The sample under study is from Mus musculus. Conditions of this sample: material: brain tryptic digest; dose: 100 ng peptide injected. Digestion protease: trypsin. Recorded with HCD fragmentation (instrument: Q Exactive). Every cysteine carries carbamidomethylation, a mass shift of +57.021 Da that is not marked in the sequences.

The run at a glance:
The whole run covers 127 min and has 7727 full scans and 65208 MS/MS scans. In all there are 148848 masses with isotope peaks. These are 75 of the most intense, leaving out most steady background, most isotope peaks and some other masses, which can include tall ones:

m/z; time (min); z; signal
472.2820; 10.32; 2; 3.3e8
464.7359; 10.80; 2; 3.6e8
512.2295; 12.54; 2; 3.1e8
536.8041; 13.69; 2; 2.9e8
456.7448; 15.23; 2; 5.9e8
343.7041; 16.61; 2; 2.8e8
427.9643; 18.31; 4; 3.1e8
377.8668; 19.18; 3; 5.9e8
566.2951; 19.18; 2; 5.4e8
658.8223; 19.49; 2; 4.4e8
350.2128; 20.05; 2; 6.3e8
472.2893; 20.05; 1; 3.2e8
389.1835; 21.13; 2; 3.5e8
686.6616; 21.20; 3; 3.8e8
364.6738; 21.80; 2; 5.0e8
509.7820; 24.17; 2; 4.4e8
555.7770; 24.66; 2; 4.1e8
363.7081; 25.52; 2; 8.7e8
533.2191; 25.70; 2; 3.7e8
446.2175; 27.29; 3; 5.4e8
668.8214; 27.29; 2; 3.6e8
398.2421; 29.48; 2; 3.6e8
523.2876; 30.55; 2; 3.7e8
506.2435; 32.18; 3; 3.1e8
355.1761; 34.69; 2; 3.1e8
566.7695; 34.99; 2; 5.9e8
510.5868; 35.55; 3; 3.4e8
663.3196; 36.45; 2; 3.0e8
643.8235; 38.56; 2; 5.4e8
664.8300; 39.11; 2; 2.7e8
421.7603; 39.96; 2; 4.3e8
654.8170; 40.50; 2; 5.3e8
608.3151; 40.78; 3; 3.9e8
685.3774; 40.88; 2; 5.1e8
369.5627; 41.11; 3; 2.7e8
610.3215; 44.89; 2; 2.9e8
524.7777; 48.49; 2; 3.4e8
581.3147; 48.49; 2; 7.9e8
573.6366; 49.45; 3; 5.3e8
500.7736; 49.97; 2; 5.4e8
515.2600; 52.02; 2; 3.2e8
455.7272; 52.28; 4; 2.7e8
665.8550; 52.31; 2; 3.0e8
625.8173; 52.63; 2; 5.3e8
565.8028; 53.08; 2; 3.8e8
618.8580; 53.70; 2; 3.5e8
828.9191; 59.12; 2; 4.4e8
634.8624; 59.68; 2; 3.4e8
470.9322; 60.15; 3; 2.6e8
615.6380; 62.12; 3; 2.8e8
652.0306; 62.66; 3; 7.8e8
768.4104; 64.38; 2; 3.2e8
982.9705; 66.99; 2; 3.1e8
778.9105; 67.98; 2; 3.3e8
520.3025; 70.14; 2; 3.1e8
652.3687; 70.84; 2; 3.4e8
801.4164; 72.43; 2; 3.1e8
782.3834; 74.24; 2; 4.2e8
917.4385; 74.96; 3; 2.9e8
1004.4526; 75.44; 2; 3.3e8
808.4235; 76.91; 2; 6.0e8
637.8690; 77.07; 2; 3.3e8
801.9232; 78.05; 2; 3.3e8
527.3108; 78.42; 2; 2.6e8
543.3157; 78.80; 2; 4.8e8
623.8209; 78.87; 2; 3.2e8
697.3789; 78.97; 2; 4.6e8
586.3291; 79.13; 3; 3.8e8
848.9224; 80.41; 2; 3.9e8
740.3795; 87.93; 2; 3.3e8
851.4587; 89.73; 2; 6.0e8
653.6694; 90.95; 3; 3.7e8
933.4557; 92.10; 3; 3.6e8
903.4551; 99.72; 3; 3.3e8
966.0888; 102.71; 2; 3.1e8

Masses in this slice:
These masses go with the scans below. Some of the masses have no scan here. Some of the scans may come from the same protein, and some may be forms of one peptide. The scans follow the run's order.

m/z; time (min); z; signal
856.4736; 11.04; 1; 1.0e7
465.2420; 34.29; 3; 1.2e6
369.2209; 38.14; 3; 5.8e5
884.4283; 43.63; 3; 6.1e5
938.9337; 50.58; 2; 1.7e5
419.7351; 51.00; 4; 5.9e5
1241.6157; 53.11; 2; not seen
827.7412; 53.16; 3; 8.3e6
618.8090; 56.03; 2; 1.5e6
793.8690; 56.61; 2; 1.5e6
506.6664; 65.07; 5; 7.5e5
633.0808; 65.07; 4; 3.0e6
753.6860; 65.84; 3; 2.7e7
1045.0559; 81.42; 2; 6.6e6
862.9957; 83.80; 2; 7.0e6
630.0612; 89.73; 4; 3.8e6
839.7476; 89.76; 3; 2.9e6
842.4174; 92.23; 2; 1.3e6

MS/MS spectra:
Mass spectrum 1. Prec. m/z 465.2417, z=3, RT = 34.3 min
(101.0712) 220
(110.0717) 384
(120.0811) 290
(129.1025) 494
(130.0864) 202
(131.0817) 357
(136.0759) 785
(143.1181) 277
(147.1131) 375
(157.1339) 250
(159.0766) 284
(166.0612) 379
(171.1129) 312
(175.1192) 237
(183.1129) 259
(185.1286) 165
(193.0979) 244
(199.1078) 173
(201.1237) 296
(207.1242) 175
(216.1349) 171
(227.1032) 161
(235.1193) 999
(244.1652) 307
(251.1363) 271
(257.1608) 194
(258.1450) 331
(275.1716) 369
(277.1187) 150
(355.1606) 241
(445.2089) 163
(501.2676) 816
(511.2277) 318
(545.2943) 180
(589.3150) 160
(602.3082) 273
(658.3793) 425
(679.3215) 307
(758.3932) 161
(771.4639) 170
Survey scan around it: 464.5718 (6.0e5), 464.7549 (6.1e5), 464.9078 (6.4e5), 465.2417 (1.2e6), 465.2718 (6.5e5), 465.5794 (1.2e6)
Interpreted peaks: 147.1131 is y1 +K | 275.1716 is y2 +Q | 501.2676 is y4 +PE | 251.1363 is y4 2+ | 602.3082 is y5 +T | 511.2277 is b4 | 679.3215 is b6 +PA | 129.1025 is y1-H2O | 130.0864 is y1-NH3 | 257.1608 is y2-H2O | 258.1450 is y2-NH3 | 355.1606 is internal-PEQ | 101.0712 is Q immonium | 136.0759 is Y immonium
First choice: SYPYPALTPEQK, very strong

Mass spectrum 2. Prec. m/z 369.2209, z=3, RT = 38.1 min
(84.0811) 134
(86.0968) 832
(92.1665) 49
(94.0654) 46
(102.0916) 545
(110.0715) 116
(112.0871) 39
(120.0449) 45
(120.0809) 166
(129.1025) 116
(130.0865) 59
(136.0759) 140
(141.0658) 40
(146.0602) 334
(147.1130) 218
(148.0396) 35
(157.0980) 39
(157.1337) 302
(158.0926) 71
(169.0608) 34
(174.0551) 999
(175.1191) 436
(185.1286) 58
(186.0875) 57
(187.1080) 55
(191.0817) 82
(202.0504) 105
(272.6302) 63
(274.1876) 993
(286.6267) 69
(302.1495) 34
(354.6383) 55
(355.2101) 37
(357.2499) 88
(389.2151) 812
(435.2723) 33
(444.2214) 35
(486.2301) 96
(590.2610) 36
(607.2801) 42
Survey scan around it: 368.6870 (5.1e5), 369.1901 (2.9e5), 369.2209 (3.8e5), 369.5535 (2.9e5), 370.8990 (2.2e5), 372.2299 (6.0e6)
Interpreted peaks: 147.1130 is y1 +K | 357.2499 is y3 +PI | 185.1286 is b2 +AL | 129.1025 is y1-H2O | 130.0865 is y1-NH3 | 157.1337 is a2 | 84.0811 is K-NH3 immonium | 86.0968 is L/I immonium | 110.0715 is H immonium
First choice: ALANELHPIK, strong

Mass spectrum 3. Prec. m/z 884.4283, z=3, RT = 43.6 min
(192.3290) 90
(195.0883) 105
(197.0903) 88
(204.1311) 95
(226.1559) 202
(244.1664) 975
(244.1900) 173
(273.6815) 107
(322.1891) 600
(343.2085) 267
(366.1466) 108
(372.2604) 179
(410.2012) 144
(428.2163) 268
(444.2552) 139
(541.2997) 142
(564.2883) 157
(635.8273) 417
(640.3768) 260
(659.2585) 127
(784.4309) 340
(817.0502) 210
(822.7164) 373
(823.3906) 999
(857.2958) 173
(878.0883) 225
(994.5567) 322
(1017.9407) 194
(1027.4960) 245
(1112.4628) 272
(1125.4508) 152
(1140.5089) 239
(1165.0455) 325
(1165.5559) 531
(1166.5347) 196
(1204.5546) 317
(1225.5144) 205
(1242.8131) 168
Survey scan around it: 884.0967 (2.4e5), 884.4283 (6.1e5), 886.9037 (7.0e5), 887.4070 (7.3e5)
Interpreted peaks: 244.1664 is y2 +PK | 372.2604 is y3 +K | 635.8273 is y10 2+ | 823.3906 is y13 2+ +MED | 1165.5559 is y20 2+ | 322.1891 is b3 +LAH | 564.2883 is b6 +GGQ | 1140.5089 is b20 2+ | 1204.5546 is b21 2+ +K | 226.1559 is y2-H2O | 195.0883 is internal-HG
First choice: LAHGGQVN[Deamidated]LDMEDHRDEDFVKPK, weak / LAHGGQVNLDMEDHRDEDFVKPK as its M+1 isotope, very weak / LAHGGQ[Deamidated]VNLDMEDHRDEDFVKPK, very weak

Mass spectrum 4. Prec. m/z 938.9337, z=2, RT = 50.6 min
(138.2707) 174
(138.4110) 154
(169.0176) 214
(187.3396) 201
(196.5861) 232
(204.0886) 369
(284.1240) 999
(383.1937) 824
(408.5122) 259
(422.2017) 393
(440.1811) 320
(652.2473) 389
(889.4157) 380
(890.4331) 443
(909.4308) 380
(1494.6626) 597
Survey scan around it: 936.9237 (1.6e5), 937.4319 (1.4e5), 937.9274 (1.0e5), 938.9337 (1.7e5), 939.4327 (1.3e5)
Interpreted peaks: 1494.6626 is y11 | 284.1240 is b3 +DPA | 383.1937 is b4 +V
First choice: DPAVLRYM[Oxidation]FCSM[Oxidation]AQR, weak

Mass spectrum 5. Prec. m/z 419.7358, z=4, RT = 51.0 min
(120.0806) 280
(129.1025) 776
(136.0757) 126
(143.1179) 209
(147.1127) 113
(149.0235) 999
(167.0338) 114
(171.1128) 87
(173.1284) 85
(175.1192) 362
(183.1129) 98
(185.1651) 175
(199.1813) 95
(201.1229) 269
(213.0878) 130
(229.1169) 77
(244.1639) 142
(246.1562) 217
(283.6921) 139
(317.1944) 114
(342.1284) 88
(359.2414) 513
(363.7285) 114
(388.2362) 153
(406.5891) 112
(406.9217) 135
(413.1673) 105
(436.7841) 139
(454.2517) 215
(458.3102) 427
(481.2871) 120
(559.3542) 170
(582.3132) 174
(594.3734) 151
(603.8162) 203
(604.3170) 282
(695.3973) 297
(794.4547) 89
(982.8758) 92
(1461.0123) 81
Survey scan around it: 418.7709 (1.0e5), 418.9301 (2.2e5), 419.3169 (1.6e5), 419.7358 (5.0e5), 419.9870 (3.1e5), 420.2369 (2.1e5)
Interpreted peaks: 175.1192 is y1 +R | 246.1562 is y2 +A | 317.1944 is y3 +A | 454.2517 is y4 +H | 582.3132 is y5 +Q | 695.3973 is y6 +L | 794.4547 is y7 +V | 603.8162 is y11 2+ | 229.1169 is b2 +LD | 201.1229 is a2 | 342.1284 is internal-PDE | 413.1673 is internal-PDEA | 604.3170 is y11 2+ isotope
First choice: LDIKPDEAVLQHAAR, very strong
Further peaks fit a co-eluting peptide: GIRPGLTTVLAR (3+), giving 171.1128 is b2 | 359.2414 is y3 | 458.3102 is y4 | 481.2871 is b5 | 559.3542 is y5 | 594.3734 is b6

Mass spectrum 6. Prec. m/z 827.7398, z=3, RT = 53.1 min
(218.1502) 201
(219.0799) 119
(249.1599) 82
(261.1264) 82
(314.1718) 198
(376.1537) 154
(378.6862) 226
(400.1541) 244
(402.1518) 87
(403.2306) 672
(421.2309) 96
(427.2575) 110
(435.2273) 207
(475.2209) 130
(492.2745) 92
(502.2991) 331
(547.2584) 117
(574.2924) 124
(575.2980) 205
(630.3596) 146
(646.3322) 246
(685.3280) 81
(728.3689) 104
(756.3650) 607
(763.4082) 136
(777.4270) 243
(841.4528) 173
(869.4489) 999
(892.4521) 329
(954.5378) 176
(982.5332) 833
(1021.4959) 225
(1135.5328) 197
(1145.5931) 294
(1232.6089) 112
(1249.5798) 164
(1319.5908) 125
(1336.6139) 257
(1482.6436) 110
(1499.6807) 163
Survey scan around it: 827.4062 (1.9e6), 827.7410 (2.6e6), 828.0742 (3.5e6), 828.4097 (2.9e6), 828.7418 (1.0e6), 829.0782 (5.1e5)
Interpreted peaks: 218.1502 is y2 +AK | 403.2306 is y4 +GQ | 502.2991 is y5 +V | 630.3596 is y6 +Q | 777.4270 is y7 +F | 892.4521 is y8 +D | 1021.4959 is y9 +E | 1135.5328 is y10 +N | 1249.5798 is y11 +N | 1336.6139 is y12 +S | 1499.6807 is y13 +Y | 685.3280 is b6 | 756.3650 is b7 +A | 378.6862 is b7 2+ | 869.4489 is b8 +I | 435.2273 is b8 2+ | 982.5332 is b9 +I | 1145.5931 is b10 +Y | 1319.5908 is y12-NH3 | 1482.6436 is y13-NH3 | 728.3689 is a7 | 841.4528 is a8 | 954.5378 is a9
First choice: TSRPENAIIYSNNEDFQVGQAK, very strong

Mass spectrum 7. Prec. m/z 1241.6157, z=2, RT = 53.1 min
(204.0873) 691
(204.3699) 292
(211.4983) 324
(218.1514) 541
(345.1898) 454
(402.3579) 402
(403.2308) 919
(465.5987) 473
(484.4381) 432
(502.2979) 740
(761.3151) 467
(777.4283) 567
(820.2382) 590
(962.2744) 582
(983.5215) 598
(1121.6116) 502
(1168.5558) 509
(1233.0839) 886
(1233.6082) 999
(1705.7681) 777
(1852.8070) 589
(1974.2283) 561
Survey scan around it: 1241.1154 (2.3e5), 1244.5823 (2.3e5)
Relative to scan 6, the neutral mass is about 1.02 Da heavier. Recurring here: that scan's y2, y4, y5 and y7.
Interpreted peaks: 218.1514 is y2 +AK | 403.2308 is y4 +GQ | 502.2979 is y5 +V | 777.4283 is y7 +FQ | 345.1898 is b3 +TSR | 983.5215 is b9 | 1233.6082 is b11 +YS | 1705.7681 is b15 | 1852.8070 is b16 +F | 1168.5558 is b21 2+ | 1233.0839 is prec-NH3 2+
First choice: TSRPEN[Deamidated]AIIYSNNEDFQVGQAK, moderate

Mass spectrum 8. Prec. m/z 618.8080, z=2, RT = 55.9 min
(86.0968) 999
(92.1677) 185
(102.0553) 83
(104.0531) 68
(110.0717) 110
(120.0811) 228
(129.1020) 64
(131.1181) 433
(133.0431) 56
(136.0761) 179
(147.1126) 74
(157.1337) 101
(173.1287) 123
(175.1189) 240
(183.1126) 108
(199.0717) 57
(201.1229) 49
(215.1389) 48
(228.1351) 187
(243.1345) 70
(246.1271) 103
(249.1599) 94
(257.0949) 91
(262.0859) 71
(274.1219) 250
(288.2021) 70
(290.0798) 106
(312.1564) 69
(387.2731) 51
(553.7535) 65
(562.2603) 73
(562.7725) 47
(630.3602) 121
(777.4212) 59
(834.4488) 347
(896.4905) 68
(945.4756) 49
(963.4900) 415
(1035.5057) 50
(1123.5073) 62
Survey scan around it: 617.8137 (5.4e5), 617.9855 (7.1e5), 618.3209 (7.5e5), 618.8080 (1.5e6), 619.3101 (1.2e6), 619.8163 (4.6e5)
Interpreted peaks: 175.1189 is y1 +R | 288.2021 is y2 +L | 387.2731 is y3 +V | 630.3602 is y5 +NE | 777.4212 is y6 +F | 834.4488 is y7 +G | 963.4900 is y8 +E | 1123.5073 is y9 +C | 562.2603 is y9 2+ | 274.1219 is b2 +LC | 945.4756 is y8-H2O | 553.7535 is y9-NH3 2+ | 246.1271 is a2 | 262.0859 is internal-CE-CO | 290.0798 is internal-CE | 86.0968 is L/I immonium | 102.0553 is E immonium | 120.0811 is F immonium | 133.0431 is C(cam) immonium
First choice: LCEGFNEVLR, very strong

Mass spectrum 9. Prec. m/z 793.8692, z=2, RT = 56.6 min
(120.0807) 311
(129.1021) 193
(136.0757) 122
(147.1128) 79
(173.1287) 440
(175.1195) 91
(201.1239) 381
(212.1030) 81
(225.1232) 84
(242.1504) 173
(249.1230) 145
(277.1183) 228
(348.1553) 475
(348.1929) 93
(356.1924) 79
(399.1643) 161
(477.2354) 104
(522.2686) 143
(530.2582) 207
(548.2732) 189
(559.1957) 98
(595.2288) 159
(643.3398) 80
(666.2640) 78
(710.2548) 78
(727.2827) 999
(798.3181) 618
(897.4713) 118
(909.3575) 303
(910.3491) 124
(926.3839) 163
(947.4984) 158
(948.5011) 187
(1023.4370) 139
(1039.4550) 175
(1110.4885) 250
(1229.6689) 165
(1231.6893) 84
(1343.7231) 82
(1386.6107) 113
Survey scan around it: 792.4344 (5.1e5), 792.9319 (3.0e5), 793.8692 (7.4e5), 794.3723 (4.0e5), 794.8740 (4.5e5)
Interpreted peaks: 399.1643 is y3 +HEN | 559.1957 is y4 +C | 727.2827 is y6 +PA | 798.3181 is y7 +A | 926.3839 is y8 +Q | 1039.4550 is y9 +L | 1110.4885 is y10 +A | 1386.6107 is y12 +FE | 201.1239 is b2 +TV | 348.1929 is b3 +F | 477.2354 is b4 +E | 548.2732 is b5 +A | 710.2548 is y6-NH3 | 909.3575 is y8-NH3 | 530.2582 is b5-H2O | 643.3398 is b6-H2O | 173.1287 is a2 | 242.1504 is internal-LQ | 249.1230 is internal-FE-CO | 277.1183 is internal-FE | 348.1553 is internal-FEA | 595.2288 is internal-PACHE | 120.0807 is F immonium
First choice: TVFEALQAPACHEN, very strong

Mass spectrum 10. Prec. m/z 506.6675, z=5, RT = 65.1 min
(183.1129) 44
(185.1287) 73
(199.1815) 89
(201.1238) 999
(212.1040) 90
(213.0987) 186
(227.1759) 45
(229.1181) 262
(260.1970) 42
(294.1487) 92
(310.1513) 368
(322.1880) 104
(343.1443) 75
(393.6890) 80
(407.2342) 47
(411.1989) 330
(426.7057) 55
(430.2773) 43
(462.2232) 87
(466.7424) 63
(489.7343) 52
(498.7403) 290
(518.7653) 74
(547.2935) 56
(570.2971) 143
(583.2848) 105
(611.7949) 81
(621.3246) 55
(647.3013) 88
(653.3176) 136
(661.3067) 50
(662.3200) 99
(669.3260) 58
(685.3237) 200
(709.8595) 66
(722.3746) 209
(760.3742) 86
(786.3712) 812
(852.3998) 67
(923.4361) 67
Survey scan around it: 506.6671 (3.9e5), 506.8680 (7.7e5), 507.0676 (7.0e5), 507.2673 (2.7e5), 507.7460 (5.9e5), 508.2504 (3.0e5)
Interpreted peaks: 213.0987 is y2 +GH | 310.1513 is y3 +P | 411.1989 is y4 +T | 852.3998 is y8 | 426.7057 is y8 2+ | 547.2935 is y10 2+ +LK | 185.1287 is b2 +AL | 661.3067 is b6 | 760.3742 is b7 +V | 923.4361 is b8 +Y | 462.2232 is b8 2+ | 518.7653 is b9 2+ +L | 583.2848 is b10 2+ +E | 611.7949 is b11 2+ +G | 662.3200 is b12 2+ +T | 653.3176 is b12-H2O 2+ | 709.8595 is b13-H2O 2+ | 343.1443 is internal-PNM
First choice: ALSDHHVYLEGTLLKPNMVTPGH, very strong

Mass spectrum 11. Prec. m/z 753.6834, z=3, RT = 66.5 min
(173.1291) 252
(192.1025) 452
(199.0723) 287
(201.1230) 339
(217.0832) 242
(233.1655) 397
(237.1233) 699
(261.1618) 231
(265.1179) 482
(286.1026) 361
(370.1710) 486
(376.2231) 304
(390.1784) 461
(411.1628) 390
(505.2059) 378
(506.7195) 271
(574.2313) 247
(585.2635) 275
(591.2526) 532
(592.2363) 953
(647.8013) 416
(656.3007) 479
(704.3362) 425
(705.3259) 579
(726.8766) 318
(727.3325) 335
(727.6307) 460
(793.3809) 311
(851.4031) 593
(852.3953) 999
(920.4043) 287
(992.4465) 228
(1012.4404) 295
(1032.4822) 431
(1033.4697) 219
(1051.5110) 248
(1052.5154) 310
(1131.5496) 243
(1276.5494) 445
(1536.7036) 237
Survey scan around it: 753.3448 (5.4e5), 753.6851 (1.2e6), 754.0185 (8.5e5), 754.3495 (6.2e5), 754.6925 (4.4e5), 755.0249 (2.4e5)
Interpreted peaks: 390.1784 is y3 +HAY | 505.2059 is y4 +N[Deamidated] | 592.2363 is y5 +S | 705.3259 is y6 +I | 852.3953 is y7 +F | 1052.5154 is y9 +SL | 265.1179 is b2 +YT | 920.4043 is b10 | 574.2313 is y5-H2O | 1276.5494 is b14-H2O | 1536.7036 is b16-H2O | 237.1233 is a2 | 370.1710 is internal-PSGQ | 411.1628 is internal-SN[Deamidated]HA
First choice: YTPSGQSGAAASESLFISN[Deamidated]HAY, moderate / YTPSGQSGAAASESLFISNHAY as its M+1 isotope, very weak
Either deamidation, or the instrument picked a heavier isotope.

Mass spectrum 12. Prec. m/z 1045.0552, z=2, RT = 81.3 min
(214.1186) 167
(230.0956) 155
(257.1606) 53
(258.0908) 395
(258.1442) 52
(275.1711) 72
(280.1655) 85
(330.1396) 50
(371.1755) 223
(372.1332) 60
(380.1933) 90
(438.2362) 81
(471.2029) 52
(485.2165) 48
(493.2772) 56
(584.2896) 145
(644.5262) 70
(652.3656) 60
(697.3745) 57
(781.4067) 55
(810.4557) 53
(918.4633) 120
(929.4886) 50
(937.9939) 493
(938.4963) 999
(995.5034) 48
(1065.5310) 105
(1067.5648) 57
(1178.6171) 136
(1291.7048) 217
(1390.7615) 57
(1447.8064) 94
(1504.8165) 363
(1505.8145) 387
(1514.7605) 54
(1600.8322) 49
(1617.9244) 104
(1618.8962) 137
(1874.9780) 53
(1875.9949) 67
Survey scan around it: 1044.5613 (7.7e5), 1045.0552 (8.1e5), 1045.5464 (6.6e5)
Interpreted peaks: 275.1711 is y2 +QK | 438.2362 is y3 +Y | 652.3656 is y5 +TL | 781.4067 is y6 +E | 918.4633 is y7 +H | 1065.5310 is y8 +F | 1178.6171 is y9 +L | 1291.7048 is y10 +I | 1390.7615 is y11 +V | 1447.8064 is y12 +G | 1504.8165 is y13 +G | 1874.9780 is y16 +PCI | 937.9939 is y16 2+ | 214.1186 is b2 +VN | 471.2029 is b4 +PC | 584.2896 is b5 +I | 257.1606 is y2-H2O | 258.1442 is y2-NH3 | 929.4886 is y16-NH3 2+ | 230.0956 is internal-PC-CO | 258.0908 is internal-PC | 371.1755 is internal-PCI | 372.1332 is internal-NPC | 485.2165 is internal-NPCI | 938.4963 is y16 2+ isotope | 1505.8145 is y13 isotope | 1875.9949 is y16 isotope
First choice: VNPCIGGVILFHETLYQK as its M+1 isotope, strong

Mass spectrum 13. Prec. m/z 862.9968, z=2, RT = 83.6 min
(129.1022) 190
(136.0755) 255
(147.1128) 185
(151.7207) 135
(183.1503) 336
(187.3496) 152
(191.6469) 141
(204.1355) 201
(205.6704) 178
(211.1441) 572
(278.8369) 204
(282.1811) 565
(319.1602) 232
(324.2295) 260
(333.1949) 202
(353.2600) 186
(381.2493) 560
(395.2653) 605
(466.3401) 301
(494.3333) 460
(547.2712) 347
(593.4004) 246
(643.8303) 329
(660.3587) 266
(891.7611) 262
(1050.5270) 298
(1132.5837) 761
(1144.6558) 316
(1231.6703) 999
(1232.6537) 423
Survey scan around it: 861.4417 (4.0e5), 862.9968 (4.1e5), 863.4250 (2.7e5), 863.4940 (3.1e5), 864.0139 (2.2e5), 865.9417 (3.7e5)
Interpreted peaks: 147.1128 is y1 +K | 204.1355 is y2 +G | 319.1602 is y3 +N[Deamidated] | 547.2712 is y5 +EV | 660.3587 is y6 +I | 1132.5837 is y11 | 1231.6703 is y12 +V | 211.1441 is b2 +LP | 324.2295 is b3 +L | 395.2653 is b4 +A | 494.3333 is b5 +V | 593.4004 is b6 +V | 129.1022 is y1-H2O | 183.1503 is a2 | 466.3401 is a5 | 282.1811 is internal-PLA | 381.2493 is internal-PLAV
First choice: LPLAVVGSNTIIEVN[Deamidated]GK, very strong

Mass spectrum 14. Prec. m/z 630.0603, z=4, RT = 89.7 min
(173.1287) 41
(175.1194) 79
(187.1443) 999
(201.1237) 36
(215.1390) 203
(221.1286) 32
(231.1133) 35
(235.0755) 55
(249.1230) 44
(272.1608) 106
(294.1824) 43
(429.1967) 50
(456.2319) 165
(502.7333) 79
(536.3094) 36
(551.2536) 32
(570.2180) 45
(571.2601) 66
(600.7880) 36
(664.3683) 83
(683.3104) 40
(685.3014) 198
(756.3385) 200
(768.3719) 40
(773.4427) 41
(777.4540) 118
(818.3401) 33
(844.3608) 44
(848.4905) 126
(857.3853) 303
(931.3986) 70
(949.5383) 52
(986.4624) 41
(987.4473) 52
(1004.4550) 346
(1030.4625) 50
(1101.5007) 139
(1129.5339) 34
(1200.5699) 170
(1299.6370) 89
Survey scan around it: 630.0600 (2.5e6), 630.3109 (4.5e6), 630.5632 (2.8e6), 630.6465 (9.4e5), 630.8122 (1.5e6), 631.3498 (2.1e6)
Interpreted peaks: 175.1194 is y1 +R | 456.2319 is y4 +SGH | 571.2601 is y5 +D | 685.3014 is y6 +N | 756.3385 is y7 +A | 857.3853 is y8 +T | 429.1967 is y8 2+ | 1004.4550 is y9 +F | 502.7333 is y9 2+ | 768.3719 is y14 2+ | 215.1390 is b2 +TL | 272.1608 is b3 +G | 187.1443 is a2 | 173.1287 is internal-IS-CO | 201.1237 is internal-IS | 221.1286 is internal-FT-CO | 231.1133 is internal-FT-H2O | 249.1230 is internal-FT
First choice: TLGISPFHEFADVVFTANDSGHR, strong

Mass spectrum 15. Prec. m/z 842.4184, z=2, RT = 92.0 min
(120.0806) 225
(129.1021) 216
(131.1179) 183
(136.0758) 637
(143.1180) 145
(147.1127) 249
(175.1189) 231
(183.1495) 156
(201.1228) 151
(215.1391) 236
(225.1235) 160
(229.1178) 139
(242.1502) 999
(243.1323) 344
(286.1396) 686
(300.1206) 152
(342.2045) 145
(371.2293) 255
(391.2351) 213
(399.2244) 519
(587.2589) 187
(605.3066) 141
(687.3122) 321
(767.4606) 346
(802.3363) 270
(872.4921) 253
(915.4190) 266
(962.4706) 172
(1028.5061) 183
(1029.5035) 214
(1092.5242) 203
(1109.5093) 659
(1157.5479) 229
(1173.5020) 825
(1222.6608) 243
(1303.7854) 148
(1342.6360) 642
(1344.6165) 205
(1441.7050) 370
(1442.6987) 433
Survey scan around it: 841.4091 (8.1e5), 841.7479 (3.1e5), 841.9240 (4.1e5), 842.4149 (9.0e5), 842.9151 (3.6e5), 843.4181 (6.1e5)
Interpreted peaks: 175.1189 is y1 +R | 687.3122 is y5 | 802.3363 is y6 +D | 915.4190 is y7 +I | 1028.5061 is y8 +L | 1157.5479 is y9 +E | 1342.6360 is y11 +GQ | 1441.7050 is y12 +V | 242.1502 is b2 +LQ | 225.1235 is b2-NH3 | 342.2045 is internal-LID | 120.0806 is F immonium | 136.0758 is Y immonium | 1029.5035 is y8 isotope | 1442.6987 is y12 isotope
First choice: LQVGQELIDYFSDR as its M+1 isotope, weak / LQ[Deamidated]VGQELIDYFSDR, very weak
Either deamidation, or the instrument picked a heavier isotope.

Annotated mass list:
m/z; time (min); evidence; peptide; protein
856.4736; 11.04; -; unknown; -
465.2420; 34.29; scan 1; SYPYPALTPEQK; a variant or close relative of Aldoa
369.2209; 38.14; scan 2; ALANELHPIK; Ajm1
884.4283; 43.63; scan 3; LAHGGQVN[Deamidated]LDMEDHRDEDFVKPK (modification uncertain); Nsfl1c
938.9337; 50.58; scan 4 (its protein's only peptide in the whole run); DPAVLRYM[Oxidation]FCSM[Oxidation]AQR (uncertain); Calhm1, if the peptide is right (rests on one peptide)
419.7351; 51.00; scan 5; LDIKPDEAVLQHAAR; Ajm1
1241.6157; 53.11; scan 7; TSRPEN[Deamidated]AIIYSNNEDFQVGQAK (uncertain); Tkt, if the peptide is right
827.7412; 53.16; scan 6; TSRPENAIIYSNNEDFQVGQAK; Tkt
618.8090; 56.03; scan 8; LCEGFNEVLR; Chchd2
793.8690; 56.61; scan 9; TVFEALQAPACHEN; Ap2a1 (or a close relative)
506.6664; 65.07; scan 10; ALSDHHVYLEGTLLKPNMVTPGH; Aldoa (or a close relative)
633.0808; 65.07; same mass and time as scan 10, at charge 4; ALSDHHVYLEGTLLKPNMVTPGH; Aldoa (or a close relative)
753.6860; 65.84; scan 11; YTPSGQSGAAASESLFISN[Deamidated]HAY (uncertain); Aldoa
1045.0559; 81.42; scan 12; VNPCIGGVILFHETLYQK as its M+1 isotope; Aldoa
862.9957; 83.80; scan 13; LPLAVVGSNTIIEVN[Deamidated]GK; Septin7
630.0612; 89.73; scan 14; TLGISPFHEFADVVFTANDSGHR; Ttr
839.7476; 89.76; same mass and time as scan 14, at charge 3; TLGISPFHEFADVVFTANDSGHR; Ttr
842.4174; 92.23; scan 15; LQVGQELIDYFSDR as its M+1 isotope (only a guess); Clasp1, if the peptide is right

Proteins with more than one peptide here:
- Scans 1, 10, 11 and 12: 4 peptides of Fructose-bisphosphate aldolase A (Aldoa, P05064) or of its close relatives.
- Scans 2 and 5: 2 peptides of Apical junction component 1 homolog (Ajm1, A2AJA9). These scans cover residues 141-150 and 188-202 of its 974 residues.